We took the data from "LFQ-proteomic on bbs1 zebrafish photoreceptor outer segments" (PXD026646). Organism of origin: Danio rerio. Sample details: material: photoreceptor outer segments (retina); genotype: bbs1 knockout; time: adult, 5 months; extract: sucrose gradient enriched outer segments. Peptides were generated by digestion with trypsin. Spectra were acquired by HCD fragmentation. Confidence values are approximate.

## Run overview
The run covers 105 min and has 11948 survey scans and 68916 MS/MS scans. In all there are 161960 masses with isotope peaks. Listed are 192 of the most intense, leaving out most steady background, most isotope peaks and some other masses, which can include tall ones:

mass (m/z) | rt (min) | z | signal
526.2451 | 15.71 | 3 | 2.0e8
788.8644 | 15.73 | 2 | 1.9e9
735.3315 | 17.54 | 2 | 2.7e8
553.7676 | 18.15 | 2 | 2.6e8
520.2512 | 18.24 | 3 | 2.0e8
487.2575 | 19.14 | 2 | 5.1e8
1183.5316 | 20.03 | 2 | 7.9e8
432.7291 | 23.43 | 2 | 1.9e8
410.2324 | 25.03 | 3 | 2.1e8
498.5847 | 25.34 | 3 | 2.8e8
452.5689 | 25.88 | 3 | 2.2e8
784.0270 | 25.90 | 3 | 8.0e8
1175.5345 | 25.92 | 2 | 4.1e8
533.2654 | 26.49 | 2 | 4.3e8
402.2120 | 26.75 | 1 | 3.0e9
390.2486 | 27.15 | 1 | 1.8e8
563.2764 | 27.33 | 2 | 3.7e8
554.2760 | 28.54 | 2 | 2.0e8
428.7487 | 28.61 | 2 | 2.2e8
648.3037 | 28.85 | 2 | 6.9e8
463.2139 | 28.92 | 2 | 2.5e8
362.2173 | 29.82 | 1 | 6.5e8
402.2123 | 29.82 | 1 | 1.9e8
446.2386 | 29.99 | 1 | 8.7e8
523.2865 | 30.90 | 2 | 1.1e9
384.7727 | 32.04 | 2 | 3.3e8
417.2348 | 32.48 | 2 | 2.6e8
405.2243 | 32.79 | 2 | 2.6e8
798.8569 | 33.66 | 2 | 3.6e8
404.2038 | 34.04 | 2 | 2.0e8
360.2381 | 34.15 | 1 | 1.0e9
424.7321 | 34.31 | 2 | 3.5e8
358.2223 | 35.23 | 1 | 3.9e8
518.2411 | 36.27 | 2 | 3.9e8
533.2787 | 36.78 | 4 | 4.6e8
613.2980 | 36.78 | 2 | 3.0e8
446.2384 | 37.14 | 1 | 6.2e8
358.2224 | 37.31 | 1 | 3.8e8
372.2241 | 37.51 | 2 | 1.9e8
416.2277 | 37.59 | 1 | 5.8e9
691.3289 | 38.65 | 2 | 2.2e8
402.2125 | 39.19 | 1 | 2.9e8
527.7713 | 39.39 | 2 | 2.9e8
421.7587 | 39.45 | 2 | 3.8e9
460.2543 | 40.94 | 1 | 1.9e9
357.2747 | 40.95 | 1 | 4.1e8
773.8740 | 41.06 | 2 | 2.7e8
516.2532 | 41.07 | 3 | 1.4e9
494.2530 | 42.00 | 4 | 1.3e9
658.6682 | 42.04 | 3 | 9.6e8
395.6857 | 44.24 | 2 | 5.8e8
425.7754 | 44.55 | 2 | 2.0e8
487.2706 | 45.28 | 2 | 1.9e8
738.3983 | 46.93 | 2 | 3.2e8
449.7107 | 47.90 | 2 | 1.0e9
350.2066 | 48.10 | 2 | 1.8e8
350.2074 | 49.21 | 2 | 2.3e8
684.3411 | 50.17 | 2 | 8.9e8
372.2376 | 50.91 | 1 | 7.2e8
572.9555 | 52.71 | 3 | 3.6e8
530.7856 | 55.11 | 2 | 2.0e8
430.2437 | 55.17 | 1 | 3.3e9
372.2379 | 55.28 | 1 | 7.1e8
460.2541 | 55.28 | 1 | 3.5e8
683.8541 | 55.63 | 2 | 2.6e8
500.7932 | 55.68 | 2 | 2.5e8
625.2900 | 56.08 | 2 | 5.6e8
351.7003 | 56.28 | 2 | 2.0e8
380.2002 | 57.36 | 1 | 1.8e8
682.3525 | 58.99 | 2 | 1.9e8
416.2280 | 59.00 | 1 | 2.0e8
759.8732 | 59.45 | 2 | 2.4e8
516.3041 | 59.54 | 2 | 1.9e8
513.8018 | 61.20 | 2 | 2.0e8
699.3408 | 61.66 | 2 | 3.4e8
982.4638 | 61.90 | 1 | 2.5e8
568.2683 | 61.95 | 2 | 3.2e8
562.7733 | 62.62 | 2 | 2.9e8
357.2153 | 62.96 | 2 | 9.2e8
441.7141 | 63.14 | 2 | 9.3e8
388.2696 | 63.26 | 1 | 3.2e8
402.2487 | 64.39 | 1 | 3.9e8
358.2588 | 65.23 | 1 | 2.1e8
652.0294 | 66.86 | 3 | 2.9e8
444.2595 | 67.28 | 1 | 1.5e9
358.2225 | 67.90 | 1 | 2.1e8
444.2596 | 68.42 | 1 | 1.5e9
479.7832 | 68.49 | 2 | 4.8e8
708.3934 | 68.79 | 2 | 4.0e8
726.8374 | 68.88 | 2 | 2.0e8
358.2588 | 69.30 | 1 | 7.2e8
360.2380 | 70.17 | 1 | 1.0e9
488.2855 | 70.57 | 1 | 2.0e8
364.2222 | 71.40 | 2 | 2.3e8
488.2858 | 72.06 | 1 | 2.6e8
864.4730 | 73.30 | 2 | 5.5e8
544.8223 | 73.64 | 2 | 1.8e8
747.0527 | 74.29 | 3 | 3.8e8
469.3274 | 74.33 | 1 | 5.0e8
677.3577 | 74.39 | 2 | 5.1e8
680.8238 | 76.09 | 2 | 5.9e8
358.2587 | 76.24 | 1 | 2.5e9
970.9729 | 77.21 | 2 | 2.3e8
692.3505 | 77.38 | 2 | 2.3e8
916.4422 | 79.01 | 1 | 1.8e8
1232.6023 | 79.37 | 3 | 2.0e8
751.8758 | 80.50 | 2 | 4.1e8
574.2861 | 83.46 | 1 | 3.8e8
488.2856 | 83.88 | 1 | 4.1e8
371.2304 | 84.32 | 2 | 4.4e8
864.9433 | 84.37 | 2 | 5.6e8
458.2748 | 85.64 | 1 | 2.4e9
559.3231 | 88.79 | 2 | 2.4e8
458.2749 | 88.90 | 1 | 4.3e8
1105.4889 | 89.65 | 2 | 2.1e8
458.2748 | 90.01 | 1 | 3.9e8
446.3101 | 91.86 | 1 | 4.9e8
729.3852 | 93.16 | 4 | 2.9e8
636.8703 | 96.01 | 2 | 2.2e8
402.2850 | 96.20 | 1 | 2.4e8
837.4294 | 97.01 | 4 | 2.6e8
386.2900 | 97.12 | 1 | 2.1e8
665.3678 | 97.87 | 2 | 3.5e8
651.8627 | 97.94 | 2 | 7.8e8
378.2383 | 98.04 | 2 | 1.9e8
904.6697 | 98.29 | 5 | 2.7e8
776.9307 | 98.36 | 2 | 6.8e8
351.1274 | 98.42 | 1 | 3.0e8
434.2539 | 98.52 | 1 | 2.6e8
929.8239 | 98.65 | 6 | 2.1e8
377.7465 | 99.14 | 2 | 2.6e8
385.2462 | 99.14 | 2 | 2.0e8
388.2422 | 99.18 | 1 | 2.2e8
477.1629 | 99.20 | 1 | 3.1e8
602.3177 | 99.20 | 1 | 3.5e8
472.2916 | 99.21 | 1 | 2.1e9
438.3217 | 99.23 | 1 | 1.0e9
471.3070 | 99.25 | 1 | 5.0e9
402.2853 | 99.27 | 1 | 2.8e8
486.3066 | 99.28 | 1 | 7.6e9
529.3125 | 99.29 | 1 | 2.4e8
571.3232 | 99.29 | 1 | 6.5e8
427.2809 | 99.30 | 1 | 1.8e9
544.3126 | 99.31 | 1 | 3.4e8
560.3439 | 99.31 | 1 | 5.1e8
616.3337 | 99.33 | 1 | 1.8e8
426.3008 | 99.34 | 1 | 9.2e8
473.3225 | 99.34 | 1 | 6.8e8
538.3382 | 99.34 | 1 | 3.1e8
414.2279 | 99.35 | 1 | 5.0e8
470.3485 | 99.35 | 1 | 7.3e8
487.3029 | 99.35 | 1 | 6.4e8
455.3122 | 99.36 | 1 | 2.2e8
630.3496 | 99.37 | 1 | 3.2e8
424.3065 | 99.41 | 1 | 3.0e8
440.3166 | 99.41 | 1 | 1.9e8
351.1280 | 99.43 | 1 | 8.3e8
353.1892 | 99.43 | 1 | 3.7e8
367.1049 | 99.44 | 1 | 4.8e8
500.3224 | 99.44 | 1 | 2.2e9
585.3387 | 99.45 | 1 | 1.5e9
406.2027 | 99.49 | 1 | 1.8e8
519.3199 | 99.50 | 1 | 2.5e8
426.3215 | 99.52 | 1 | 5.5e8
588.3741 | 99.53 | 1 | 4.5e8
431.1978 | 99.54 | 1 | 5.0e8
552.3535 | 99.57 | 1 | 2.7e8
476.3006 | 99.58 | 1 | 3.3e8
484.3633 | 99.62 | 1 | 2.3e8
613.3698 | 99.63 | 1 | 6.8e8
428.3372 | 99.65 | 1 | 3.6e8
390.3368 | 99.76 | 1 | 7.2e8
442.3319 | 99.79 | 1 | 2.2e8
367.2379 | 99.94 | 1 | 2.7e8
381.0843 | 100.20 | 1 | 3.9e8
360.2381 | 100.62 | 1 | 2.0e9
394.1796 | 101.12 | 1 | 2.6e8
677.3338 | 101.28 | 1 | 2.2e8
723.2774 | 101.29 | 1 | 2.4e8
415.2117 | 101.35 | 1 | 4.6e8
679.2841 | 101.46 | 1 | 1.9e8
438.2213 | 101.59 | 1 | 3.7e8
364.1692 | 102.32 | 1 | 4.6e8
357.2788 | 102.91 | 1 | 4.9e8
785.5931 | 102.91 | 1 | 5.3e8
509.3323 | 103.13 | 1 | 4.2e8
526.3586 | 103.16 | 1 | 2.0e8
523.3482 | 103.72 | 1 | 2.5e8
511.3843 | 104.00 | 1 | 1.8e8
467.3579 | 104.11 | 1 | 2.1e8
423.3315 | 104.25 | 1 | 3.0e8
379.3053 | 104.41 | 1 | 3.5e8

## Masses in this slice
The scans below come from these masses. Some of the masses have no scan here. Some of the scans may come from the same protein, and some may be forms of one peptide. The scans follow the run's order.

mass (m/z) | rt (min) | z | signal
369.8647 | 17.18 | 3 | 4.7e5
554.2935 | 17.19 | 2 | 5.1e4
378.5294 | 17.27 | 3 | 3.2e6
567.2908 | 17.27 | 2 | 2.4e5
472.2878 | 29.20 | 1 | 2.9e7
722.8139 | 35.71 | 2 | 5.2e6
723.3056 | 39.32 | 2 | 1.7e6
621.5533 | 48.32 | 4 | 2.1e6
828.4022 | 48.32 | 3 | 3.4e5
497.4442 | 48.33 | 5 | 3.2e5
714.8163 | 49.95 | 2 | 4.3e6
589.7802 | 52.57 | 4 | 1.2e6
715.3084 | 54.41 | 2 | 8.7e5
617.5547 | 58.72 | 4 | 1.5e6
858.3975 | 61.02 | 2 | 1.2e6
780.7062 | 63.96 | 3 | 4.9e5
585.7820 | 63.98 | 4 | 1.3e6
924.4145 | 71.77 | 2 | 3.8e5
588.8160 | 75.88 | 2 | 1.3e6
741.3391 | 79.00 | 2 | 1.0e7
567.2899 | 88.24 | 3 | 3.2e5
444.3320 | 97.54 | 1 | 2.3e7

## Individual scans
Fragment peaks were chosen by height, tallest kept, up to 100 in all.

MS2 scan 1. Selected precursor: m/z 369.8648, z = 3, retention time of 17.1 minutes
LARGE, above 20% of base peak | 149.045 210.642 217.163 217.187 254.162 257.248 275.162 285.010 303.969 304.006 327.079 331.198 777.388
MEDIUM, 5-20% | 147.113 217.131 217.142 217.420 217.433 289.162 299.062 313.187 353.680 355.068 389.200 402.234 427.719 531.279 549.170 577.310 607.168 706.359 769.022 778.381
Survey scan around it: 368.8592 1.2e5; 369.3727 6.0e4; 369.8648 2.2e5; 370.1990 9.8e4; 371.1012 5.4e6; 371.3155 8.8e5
Interpretation: PRPPEEAPSK
Confidence: 99%
Close rivals: none
Source protein: Phosphatidylinositol 5-phosphate 4-kinase type-2 alpha (pip4k2ab, A0A8M2BAK4)
Assignments: y1 at 147.113, b2 at 254.162, b5++ at 289.162, y3-H2O at 313.187, y3 at 331.198, b6++ at 353.680, b7++ at 389.200, y4 at 402.234, y8++ at 427.719, y5 at 531.279, b5 at 577.310, b6 at 706.359, b7 at 777.388

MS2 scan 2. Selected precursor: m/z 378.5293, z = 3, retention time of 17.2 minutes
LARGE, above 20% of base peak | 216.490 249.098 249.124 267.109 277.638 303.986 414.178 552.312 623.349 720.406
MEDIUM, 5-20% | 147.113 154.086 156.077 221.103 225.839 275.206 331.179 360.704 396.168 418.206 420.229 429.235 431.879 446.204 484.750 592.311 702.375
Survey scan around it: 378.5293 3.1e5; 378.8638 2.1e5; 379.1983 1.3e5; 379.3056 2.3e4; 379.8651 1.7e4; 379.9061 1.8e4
Interpretation: FEHPAGGYKK
Confidence: 99%
Close rivals: none
Source protein: Retinoid isomerohydrolase (rpe65a, Q6PBW5)
Assignments: y1 at 147.113, int EH-H2O at 249.098, a2 at 249.124, int EH at 267.109, y2 at 275.206, y7++ at 360.704, b3-H2O at 396.168, b3 at 414.178, y8++ at 429.235, int PAGGY at 446.204, y9-H2O++ at 484.750, y5 at 552.312, y6 at 623.349, y7 at 720.406

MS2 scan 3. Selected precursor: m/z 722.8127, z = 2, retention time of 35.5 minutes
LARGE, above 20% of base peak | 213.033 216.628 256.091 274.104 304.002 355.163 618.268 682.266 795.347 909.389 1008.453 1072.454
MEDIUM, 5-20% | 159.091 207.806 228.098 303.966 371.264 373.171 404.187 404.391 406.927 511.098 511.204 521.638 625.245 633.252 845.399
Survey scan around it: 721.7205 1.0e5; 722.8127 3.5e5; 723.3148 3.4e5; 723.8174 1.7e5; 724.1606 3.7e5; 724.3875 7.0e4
Interpretation: DGTVYNIGNC[Carbamidomethyl]M[Oxidation]GK
Confidence: 99%
Close rivals: none
Source protein: Retinoid isomerohydrolase (rpe65a, Q6PBW5)
Assignments: b3-H2O at 256.091, b3 at 274.104, b4-H2O at 355.163, b4 at 373.171, y4 at 511.204, y6-CH4SO at 618.268, y5 at 625.245, b6-NH3 at 633.252, y6 at 682.266, y7 at 795.347, y8-CH4SO at 845.399, y8 at 909.389, y9-CH4SO at 1008.453, y9 at 1072.454

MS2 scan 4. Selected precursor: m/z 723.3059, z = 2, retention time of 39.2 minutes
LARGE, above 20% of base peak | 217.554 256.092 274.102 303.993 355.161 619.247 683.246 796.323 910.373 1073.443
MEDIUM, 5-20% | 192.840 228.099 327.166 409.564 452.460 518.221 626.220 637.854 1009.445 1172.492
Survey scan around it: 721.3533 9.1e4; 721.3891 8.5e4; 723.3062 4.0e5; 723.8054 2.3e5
Relative to scan 3, this peptide measures about 0.99 Da heavier. Shared peaks include scan 3's b3. Moved by the same mass: scan 3's y5 to 626.220, y6 to 683.246, y7 to 796.323, y8 to 910.373, y9 to 1073.443.
Interpretation: DGTVYNIGN[Deamidated]C[Carbamidomethyl]M[Oxidation]GK
Confidence: 95%
Close rivals: none
Source protein: Retinoid isomerohydrolase (rpe65a, Q6PBW5)
Assignments: b3-H2O at 256.092, b3 at 274.102, b4-H2O at 355.161, b5-H2O at 518.221, y6-CH4SO at 619.247, y5 at 626.220, y6 at 683.246, y7 at 796.323, y8 at 910.373, y9 at 1073.443, y10 at 1172.492

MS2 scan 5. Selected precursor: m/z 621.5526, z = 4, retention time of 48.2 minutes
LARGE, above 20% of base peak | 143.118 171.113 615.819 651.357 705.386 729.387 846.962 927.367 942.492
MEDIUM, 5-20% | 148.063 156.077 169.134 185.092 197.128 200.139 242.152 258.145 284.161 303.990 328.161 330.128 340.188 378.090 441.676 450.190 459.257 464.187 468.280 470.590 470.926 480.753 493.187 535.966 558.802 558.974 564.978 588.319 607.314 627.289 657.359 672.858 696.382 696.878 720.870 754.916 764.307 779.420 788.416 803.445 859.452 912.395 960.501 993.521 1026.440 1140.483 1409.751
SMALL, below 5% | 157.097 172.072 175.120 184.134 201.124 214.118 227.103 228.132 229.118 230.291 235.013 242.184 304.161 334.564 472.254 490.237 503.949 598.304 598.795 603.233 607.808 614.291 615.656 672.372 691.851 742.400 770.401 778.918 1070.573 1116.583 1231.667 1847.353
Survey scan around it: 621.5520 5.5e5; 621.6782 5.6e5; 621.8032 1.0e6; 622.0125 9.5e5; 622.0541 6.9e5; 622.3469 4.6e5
Interpretation: KVDM[Oxidation]C[Carbamidomethyl]NYVNINGVTAHPHIER
Confidence: 99%
Close rivals: none
Source protein: Retinoid isomerohydrolase (rpe65a, Q6PBW5)
Assignments: y1 at 175.120, int GVT at 258.145, y2 at 304.161, b7++ at 464.187, y8++ at 480.753, b4 at 490.237, y10++ at 558.802, y11-NH3++ at 607.314, y11++ at 615.819, b10++ at 627.289, y5 at 651.357, y12++ at 672.372, y13-NH3++ at 720.870, y13++ at 729.387, b6 at 764.307, y6-H2O at 770.401, y14++ at 778.918, y14++ iso1 at 779.420, y6 at 788.416, y7 at 859.452, b7 at 927.367, y8-H2O at 942.492, y8 at 960.501, b8 at 1026.440, y10 at 1116.583, b9 at 1140.483

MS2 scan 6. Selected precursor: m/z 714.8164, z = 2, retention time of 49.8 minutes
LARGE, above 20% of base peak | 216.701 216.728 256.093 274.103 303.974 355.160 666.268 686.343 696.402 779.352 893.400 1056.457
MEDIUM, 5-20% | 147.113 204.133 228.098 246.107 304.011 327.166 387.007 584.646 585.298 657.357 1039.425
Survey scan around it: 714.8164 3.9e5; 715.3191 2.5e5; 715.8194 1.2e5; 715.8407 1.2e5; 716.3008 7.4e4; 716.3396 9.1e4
Against scan 3, this peptide measures about 15.99 Da lighter. Shared peaks include scan 3's b3. Shifted by that mass: that scan's y6 to 666.268, y7 to 779.352, y8 to 893.400, y9 to 1056.457.
Interpretation: DGTVYNIGNC[Carbamidomethyl]MGK
Confidence: 99%
Close rivals: none
Source protein: Retinoid isomerohydrolase (rpe65a, Q6PBW5)
Assignments: y1 at 147.113, y2 at 204.133, a3 at 246.107, b3-H2O at 256.093, b3 at 274.103, b4-H2O at 355.160, y6 at 666.268, y7 at 779.352, y8 at 893.400, y9-NH3 at 1039.425, y9 at 1056.457

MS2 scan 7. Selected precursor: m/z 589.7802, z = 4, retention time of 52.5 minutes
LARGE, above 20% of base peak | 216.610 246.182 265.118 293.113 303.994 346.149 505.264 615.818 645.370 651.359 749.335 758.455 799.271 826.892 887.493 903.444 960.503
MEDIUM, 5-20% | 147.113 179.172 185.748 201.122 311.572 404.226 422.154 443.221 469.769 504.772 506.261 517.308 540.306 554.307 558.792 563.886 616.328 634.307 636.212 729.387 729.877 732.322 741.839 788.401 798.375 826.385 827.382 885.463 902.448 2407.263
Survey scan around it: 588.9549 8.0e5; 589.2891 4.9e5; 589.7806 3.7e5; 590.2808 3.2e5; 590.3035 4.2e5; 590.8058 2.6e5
Interpretation: VDM[Oxidation]C[Carbamidomethyl]NYVNINGVTAHPHIER picked at isotope +1
Confidence: 90%
Close rivals: none
Source protein: Retinoid isomerohydrolase (rpe65a, Q6PBW5)
Assignments: y4 at 554.307, y10++ at 558.792, y11++ at 615.818, b5 at 636.212, y5 at 651.359, y13++ at 729.387, y6 at 788.401, b6 at 799.271, y8 at 960.503

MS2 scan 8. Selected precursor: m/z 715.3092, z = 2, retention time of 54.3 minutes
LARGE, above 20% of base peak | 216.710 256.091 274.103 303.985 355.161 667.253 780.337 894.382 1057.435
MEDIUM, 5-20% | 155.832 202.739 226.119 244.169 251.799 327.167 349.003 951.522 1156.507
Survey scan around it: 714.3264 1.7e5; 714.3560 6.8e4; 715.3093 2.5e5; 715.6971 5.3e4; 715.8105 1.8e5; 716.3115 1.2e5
Compared with scan 6, this peptide measures about 0.99 Da heavier. The peaks in common include that scan's b3. Moved by the same mass: that scan's y6 to 667.253, y7 to 780.337, y8 to 894.382, y9 to 1057.435.
Interpretation: DGTVYNIGN[Deamidated]C[Carbamidomethyl]MGK
Confidence: 85%
Close rivals: none
Source protein: Retinoid isomerohydrolase (rpe65a, Q6PBW5)
Assignments: b3-H2O at 256.091, b3 at 274.103, b4-H2O at 355.161, y6 at 667.253, y7 at 780.337, y8 at 894.382, y9 at 1057.435, y10 at 1156.507

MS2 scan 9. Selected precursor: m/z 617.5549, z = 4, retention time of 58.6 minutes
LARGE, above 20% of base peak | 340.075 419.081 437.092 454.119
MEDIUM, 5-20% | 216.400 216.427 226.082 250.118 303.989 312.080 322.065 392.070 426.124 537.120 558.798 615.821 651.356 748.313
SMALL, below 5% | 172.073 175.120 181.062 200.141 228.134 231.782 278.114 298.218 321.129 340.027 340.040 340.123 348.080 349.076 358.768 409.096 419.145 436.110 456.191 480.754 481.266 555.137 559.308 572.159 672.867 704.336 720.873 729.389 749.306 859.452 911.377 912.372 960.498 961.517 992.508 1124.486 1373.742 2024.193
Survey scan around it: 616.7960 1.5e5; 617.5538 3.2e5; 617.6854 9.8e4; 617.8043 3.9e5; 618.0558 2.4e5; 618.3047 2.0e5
Relative to scan 5, this peptide measures about 15.99 Da lighter. Shared peaks include that scan's y1, y5, y7, y8, y8++, y10++, y11++ and y13++. Shifted by that mass, divided by the ion's charge: that scan's b6 to 748.313, b7 to 911.377, b7++ to 456.191, b9 to 1124.486.
Interpretation: KVDMC[Carbamidomethyl]NYVNINGVTAHPHIER
Confidence: 90%
Close rivals: none
Source protein: Retinoid isomerohydrolase (rpe65a, Q6PBW5)
Assignments: y1 at 175.120, b7++ at 456.191, y8++ at 480.754, y10++ at 558.798, y11++ at 615.821, y5 at 651.356, y13-NH3++ at 720.873, y13++ at 729.389, b6 at 748.313, y7 at 859.452, b7 at 911.377, y8 at 960.498, b9 at 1124.486

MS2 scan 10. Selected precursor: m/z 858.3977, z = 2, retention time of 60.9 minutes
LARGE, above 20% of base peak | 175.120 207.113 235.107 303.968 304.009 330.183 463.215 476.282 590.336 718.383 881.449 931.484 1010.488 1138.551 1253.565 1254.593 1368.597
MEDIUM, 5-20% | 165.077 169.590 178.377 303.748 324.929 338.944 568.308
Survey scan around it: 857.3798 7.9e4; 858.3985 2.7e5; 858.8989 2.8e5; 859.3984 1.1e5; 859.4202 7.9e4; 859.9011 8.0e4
Interpretation: FSIDDQEYQNSLTR
Confidence: 99%
Close rivals: none
Source protein: Phosphatidylinositol 5-phosphate 4-kinase type-2 alpha (pip4k2ab, A0A8M2BAK4)
Assignments: y1 at 175.120, a2 at 207.113, b2 at 235.107, b3-H2O at 330.183, b4 at 463.215, y4 at 476.282, y5 at 590.336, y6 at 718.383, y7 at 881.449, y8 at 1010.488, y9 at 1138.551, y10 at 1253.565, y11 at 1368.597

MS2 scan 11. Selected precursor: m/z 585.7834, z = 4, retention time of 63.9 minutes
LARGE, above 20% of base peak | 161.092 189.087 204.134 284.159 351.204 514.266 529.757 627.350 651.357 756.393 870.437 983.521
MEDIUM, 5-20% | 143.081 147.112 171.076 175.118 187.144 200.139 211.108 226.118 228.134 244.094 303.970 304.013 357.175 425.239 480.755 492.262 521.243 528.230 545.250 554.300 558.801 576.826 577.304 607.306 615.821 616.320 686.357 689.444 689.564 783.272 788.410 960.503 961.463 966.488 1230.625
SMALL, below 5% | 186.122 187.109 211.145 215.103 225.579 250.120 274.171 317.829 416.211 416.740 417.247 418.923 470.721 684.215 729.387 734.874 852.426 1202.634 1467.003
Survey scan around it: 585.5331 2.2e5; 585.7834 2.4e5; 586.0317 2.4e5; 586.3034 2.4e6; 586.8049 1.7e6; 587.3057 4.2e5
Interpretation: VDMC[Carbamidomethyl]NYVNINGVTAHPHIER picked at isotope +1
Confidence: 99%
Close rivals: none
Source protein: Retinoid isomerohydrolase (rpe65a, Q6PBW5)
Assignments: y1 at 175.118, a2 at 187.109, b2 at 215.103, y3 at 417.247, y8++ at 480.755, y4 at 554.300, y10++ at 558.801, y11-NH3++ at 607.306, y11++ at 615.821, y11++ iso1 at 616.320, y5 at 651.357, y13++ at 729.387, b6 at 783.272, y6 at 788.410, y8 at 960.503, y11 at 1230.625

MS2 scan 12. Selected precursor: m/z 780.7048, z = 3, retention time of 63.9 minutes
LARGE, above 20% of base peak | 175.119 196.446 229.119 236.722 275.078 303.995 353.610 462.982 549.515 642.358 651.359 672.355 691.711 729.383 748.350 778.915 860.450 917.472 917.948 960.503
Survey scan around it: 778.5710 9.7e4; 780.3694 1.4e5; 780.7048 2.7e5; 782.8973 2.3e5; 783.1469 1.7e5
Interpretation: VDMC[Carbamidomethyl]NYVNINGVTAHPHIER picked at isotope +1
Confidence: 90%
Close rivals: none
Source protein: Retinoid isomerohydrolase (rpe65a, Q6PBW5)
Assignments: y1 at 175.119, int C[Carbamidomethyl]N at 275.078, y5 at 651.359, y12++ at 672.355, y13++ at 729.383, y14++ at 778.915, y15++ at 860.450, y16++ at 917.472, y8 at 960.503

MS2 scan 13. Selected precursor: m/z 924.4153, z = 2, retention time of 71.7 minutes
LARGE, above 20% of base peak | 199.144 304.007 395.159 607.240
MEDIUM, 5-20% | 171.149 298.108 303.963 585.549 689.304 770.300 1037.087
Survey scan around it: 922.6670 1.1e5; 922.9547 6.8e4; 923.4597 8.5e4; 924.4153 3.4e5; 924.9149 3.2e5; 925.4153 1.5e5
Interpretation: VVITEFGTC[Carbamidomethyl]AYPDPC[Trioxidation]K
Confidence: 40%
Close rivals: none
Source protein: Retinoid isomerohydrolase (rpe65a, Q6PBW5), if the peptide is right
Assignments: a2 at 171.149, b2 at 199.144, y2 at 298.108, y3 at 395.159, y5 at 607.240, y6 at 770.300

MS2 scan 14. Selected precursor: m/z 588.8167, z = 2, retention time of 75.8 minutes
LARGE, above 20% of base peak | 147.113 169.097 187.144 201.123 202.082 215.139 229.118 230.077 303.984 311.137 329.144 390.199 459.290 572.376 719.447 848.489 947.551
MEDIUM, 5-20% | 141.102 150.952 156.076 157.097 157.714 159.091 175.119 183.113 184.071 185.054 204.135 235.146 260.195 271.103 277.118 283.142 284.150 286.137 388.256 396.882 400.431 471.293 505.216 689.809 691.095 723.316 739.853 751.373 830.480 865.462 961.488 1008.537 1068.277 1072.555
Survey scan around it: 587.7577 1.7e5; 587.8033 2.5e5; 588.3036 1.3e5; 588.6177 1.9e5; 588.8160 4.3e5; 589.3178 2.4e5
Interpretation: NDVEFLAQLK
Confidence: 99%
Close rivals: none
Source protein: Phosphatidylinositol 5-phosphate 4-kinase type-2 alpha (pip4k2ab, A0A8M2BAK4)
Assignments: y1 at 147.113, int VE-CO at 201.123, a2 at 202.082, int VE at 229.118, b2 at 230.077, y2 at 260.195, int EF at 277.118, b3-H2O at 311.137, b3 at 329.144, y3 at 388.256, int EFL at 390.199, y4 at 459.290, y5 at 572.376, y6 at 719.447, y7-H2O at 830.480, y7 at 848.489, y8 at 947.551

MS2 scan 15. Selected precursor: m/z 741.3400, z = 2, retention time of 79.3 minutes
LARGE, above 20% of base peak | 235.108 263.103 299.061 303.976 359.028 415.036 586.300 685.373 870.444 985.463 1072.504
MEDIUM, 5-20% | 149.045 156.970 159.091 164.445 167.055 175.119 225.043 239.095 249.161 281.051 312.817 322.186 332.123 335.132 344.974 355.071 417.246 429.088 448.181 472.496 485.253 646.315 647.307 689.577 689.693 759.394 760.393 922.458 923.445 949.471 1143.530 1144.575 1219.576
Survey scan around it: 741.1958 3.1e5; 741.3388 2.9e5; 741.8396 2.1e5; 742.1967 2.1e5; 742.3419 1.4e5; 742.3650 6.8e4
Interpretation: FDFSN[Deamidated]GQVTYFR
Confidence: 99%
Close rivals: none
Source protein: Retinoid isomerohydrolase (rpe65a, Q6PBW5)
Assignments: y1 at 175.119, a2 at 235.108, b2 at 263.103, y2 at 322.186, y3 at 485.253, y4 at 586.300, y5 at 685.373, y7 at 870.444, y8 at 985.463, y9 at 1072.504, y10 at 1219.576

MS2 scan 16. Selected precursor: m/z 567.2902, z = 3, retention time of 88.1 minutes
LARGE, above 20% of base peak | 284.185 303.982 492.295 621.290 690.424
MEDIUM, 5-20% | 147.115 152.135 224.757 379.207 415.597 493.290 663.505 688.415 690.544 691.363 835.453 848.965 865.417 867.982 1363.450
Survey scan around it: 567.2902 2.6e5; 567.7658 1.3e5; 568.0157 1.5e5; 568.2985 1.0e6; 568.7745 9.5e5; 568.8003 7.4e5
Interpretation: HIQIPVM[Oxidation]LMPDDFK
Confidence: 90%
Close rivals: none
Source protein: Phosphatidylinositol 5-phosphate 4-kinase type-2 alpha (pip4k2ab, A0A8M2BAK4)
Assignments: y1 at 147.115, b3 at 379.207, b4 at 492.295, y5 at 621.290, b6 at 688.415, b7 at 835.453, y7 at 865.417

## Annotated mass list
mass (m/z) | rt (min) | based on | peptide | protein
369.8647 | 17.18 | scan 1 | PRPPEEAPSK | pip4k2ab
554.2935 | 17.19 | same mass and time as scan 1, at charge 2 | PRPPEEAPSK | pip4k2ab
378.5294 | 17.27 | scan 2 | FEHPAGGYKK | rpe65a
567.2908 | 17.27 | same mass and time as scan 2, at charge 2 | FEHPAGGYKK | rpe65a
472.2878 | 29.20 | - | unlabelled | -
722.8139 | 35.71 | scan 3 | DGTVYNIGNC[Carbamidomethyl]M[Oxidation]GK | rpe65a
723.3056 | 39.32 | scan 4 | DGTVYNIGN[Deamidated]C[Carbamidomethyl]M[Oxidation]GK | rpe65a
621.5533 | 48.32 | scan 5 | KVDM[Oxidation]C[Carbamidomethyl]NYVNINGVTAHPHIER | rpe65a
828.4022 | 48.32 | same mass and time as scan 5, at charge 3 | KVDM[Oxidation]C[Carbamidomethyl]NYVNINGVTAHPHIER | rpe65a
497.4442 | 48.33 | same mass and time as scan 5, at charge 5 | KVDM[Oxidation]C[Carbamidomethyl]NYVNINGVTAHPHIER | rpe65a
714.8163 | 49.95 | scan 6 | DGTVYNIGNC[Carbamidomethyl]MGK | rpe65a
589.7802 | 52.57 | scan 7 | VDM[Oxidation]C[Carbamidomethyl]NYVNINGVTAHPHIER picked at isotope +1 | rpe65a
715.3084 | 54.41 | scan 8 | DGTVYNIGN[Deamidated]C[Carbamidomethyl]MGK | rpe65a
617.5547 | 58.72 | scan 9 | KVDMC[Carbamidomethyl]NYVNINGVTAHPHIER | rpe65a
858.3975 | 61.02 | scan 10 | FSIDDQEYQNSLTR | pip4k2ab
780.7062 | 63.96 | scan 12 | VDMC[Carbamidomethyl]NYVNINGVTAHPHIER picked at isotope +1 | rpe65a
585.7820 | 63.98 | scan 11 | VDMC[Carbamidomethyl]NYVNINGVTAHPHIER picked at isotope +1 | rpe65a
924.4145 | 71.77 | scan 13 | VVITEFGTC[Carbamidomethyl]AYPDPC[Trioxidation]K (only a guess) | rpe65a, if the peptide is right
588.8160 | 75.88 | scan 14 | NDVEFLAQLK | pip4k2ab
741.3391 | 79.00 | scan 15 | FDFSN[Deamidated]GQVTYFR | rpe65a
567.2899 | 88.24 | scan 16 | HIQIPVM[Oxidation]LMPDDFK | pip4k2ab
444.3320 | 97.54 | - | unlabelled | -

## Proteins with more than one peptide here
- Scans 1, 10, 14 and 16: 4 peptides of Phosphatidylinositol 5-phosphate 4-kinase type-2 alpha (pip4k2ab, A0A8M2BAK4). These scans cover residues 58-71, 109-122, 231-240 and 297-306 of its 445 residues.
- Scans 2, 3, 4, 5, 6, 7, 8, 9, 11, 12 and 15: 5 peptides of Retinoid isomerohydrolase (rpe65a, Q6PBW5). These scans cover residues 5-14, 70-81 and 165-198 of its 531 residues. Scan 13 may belong here too.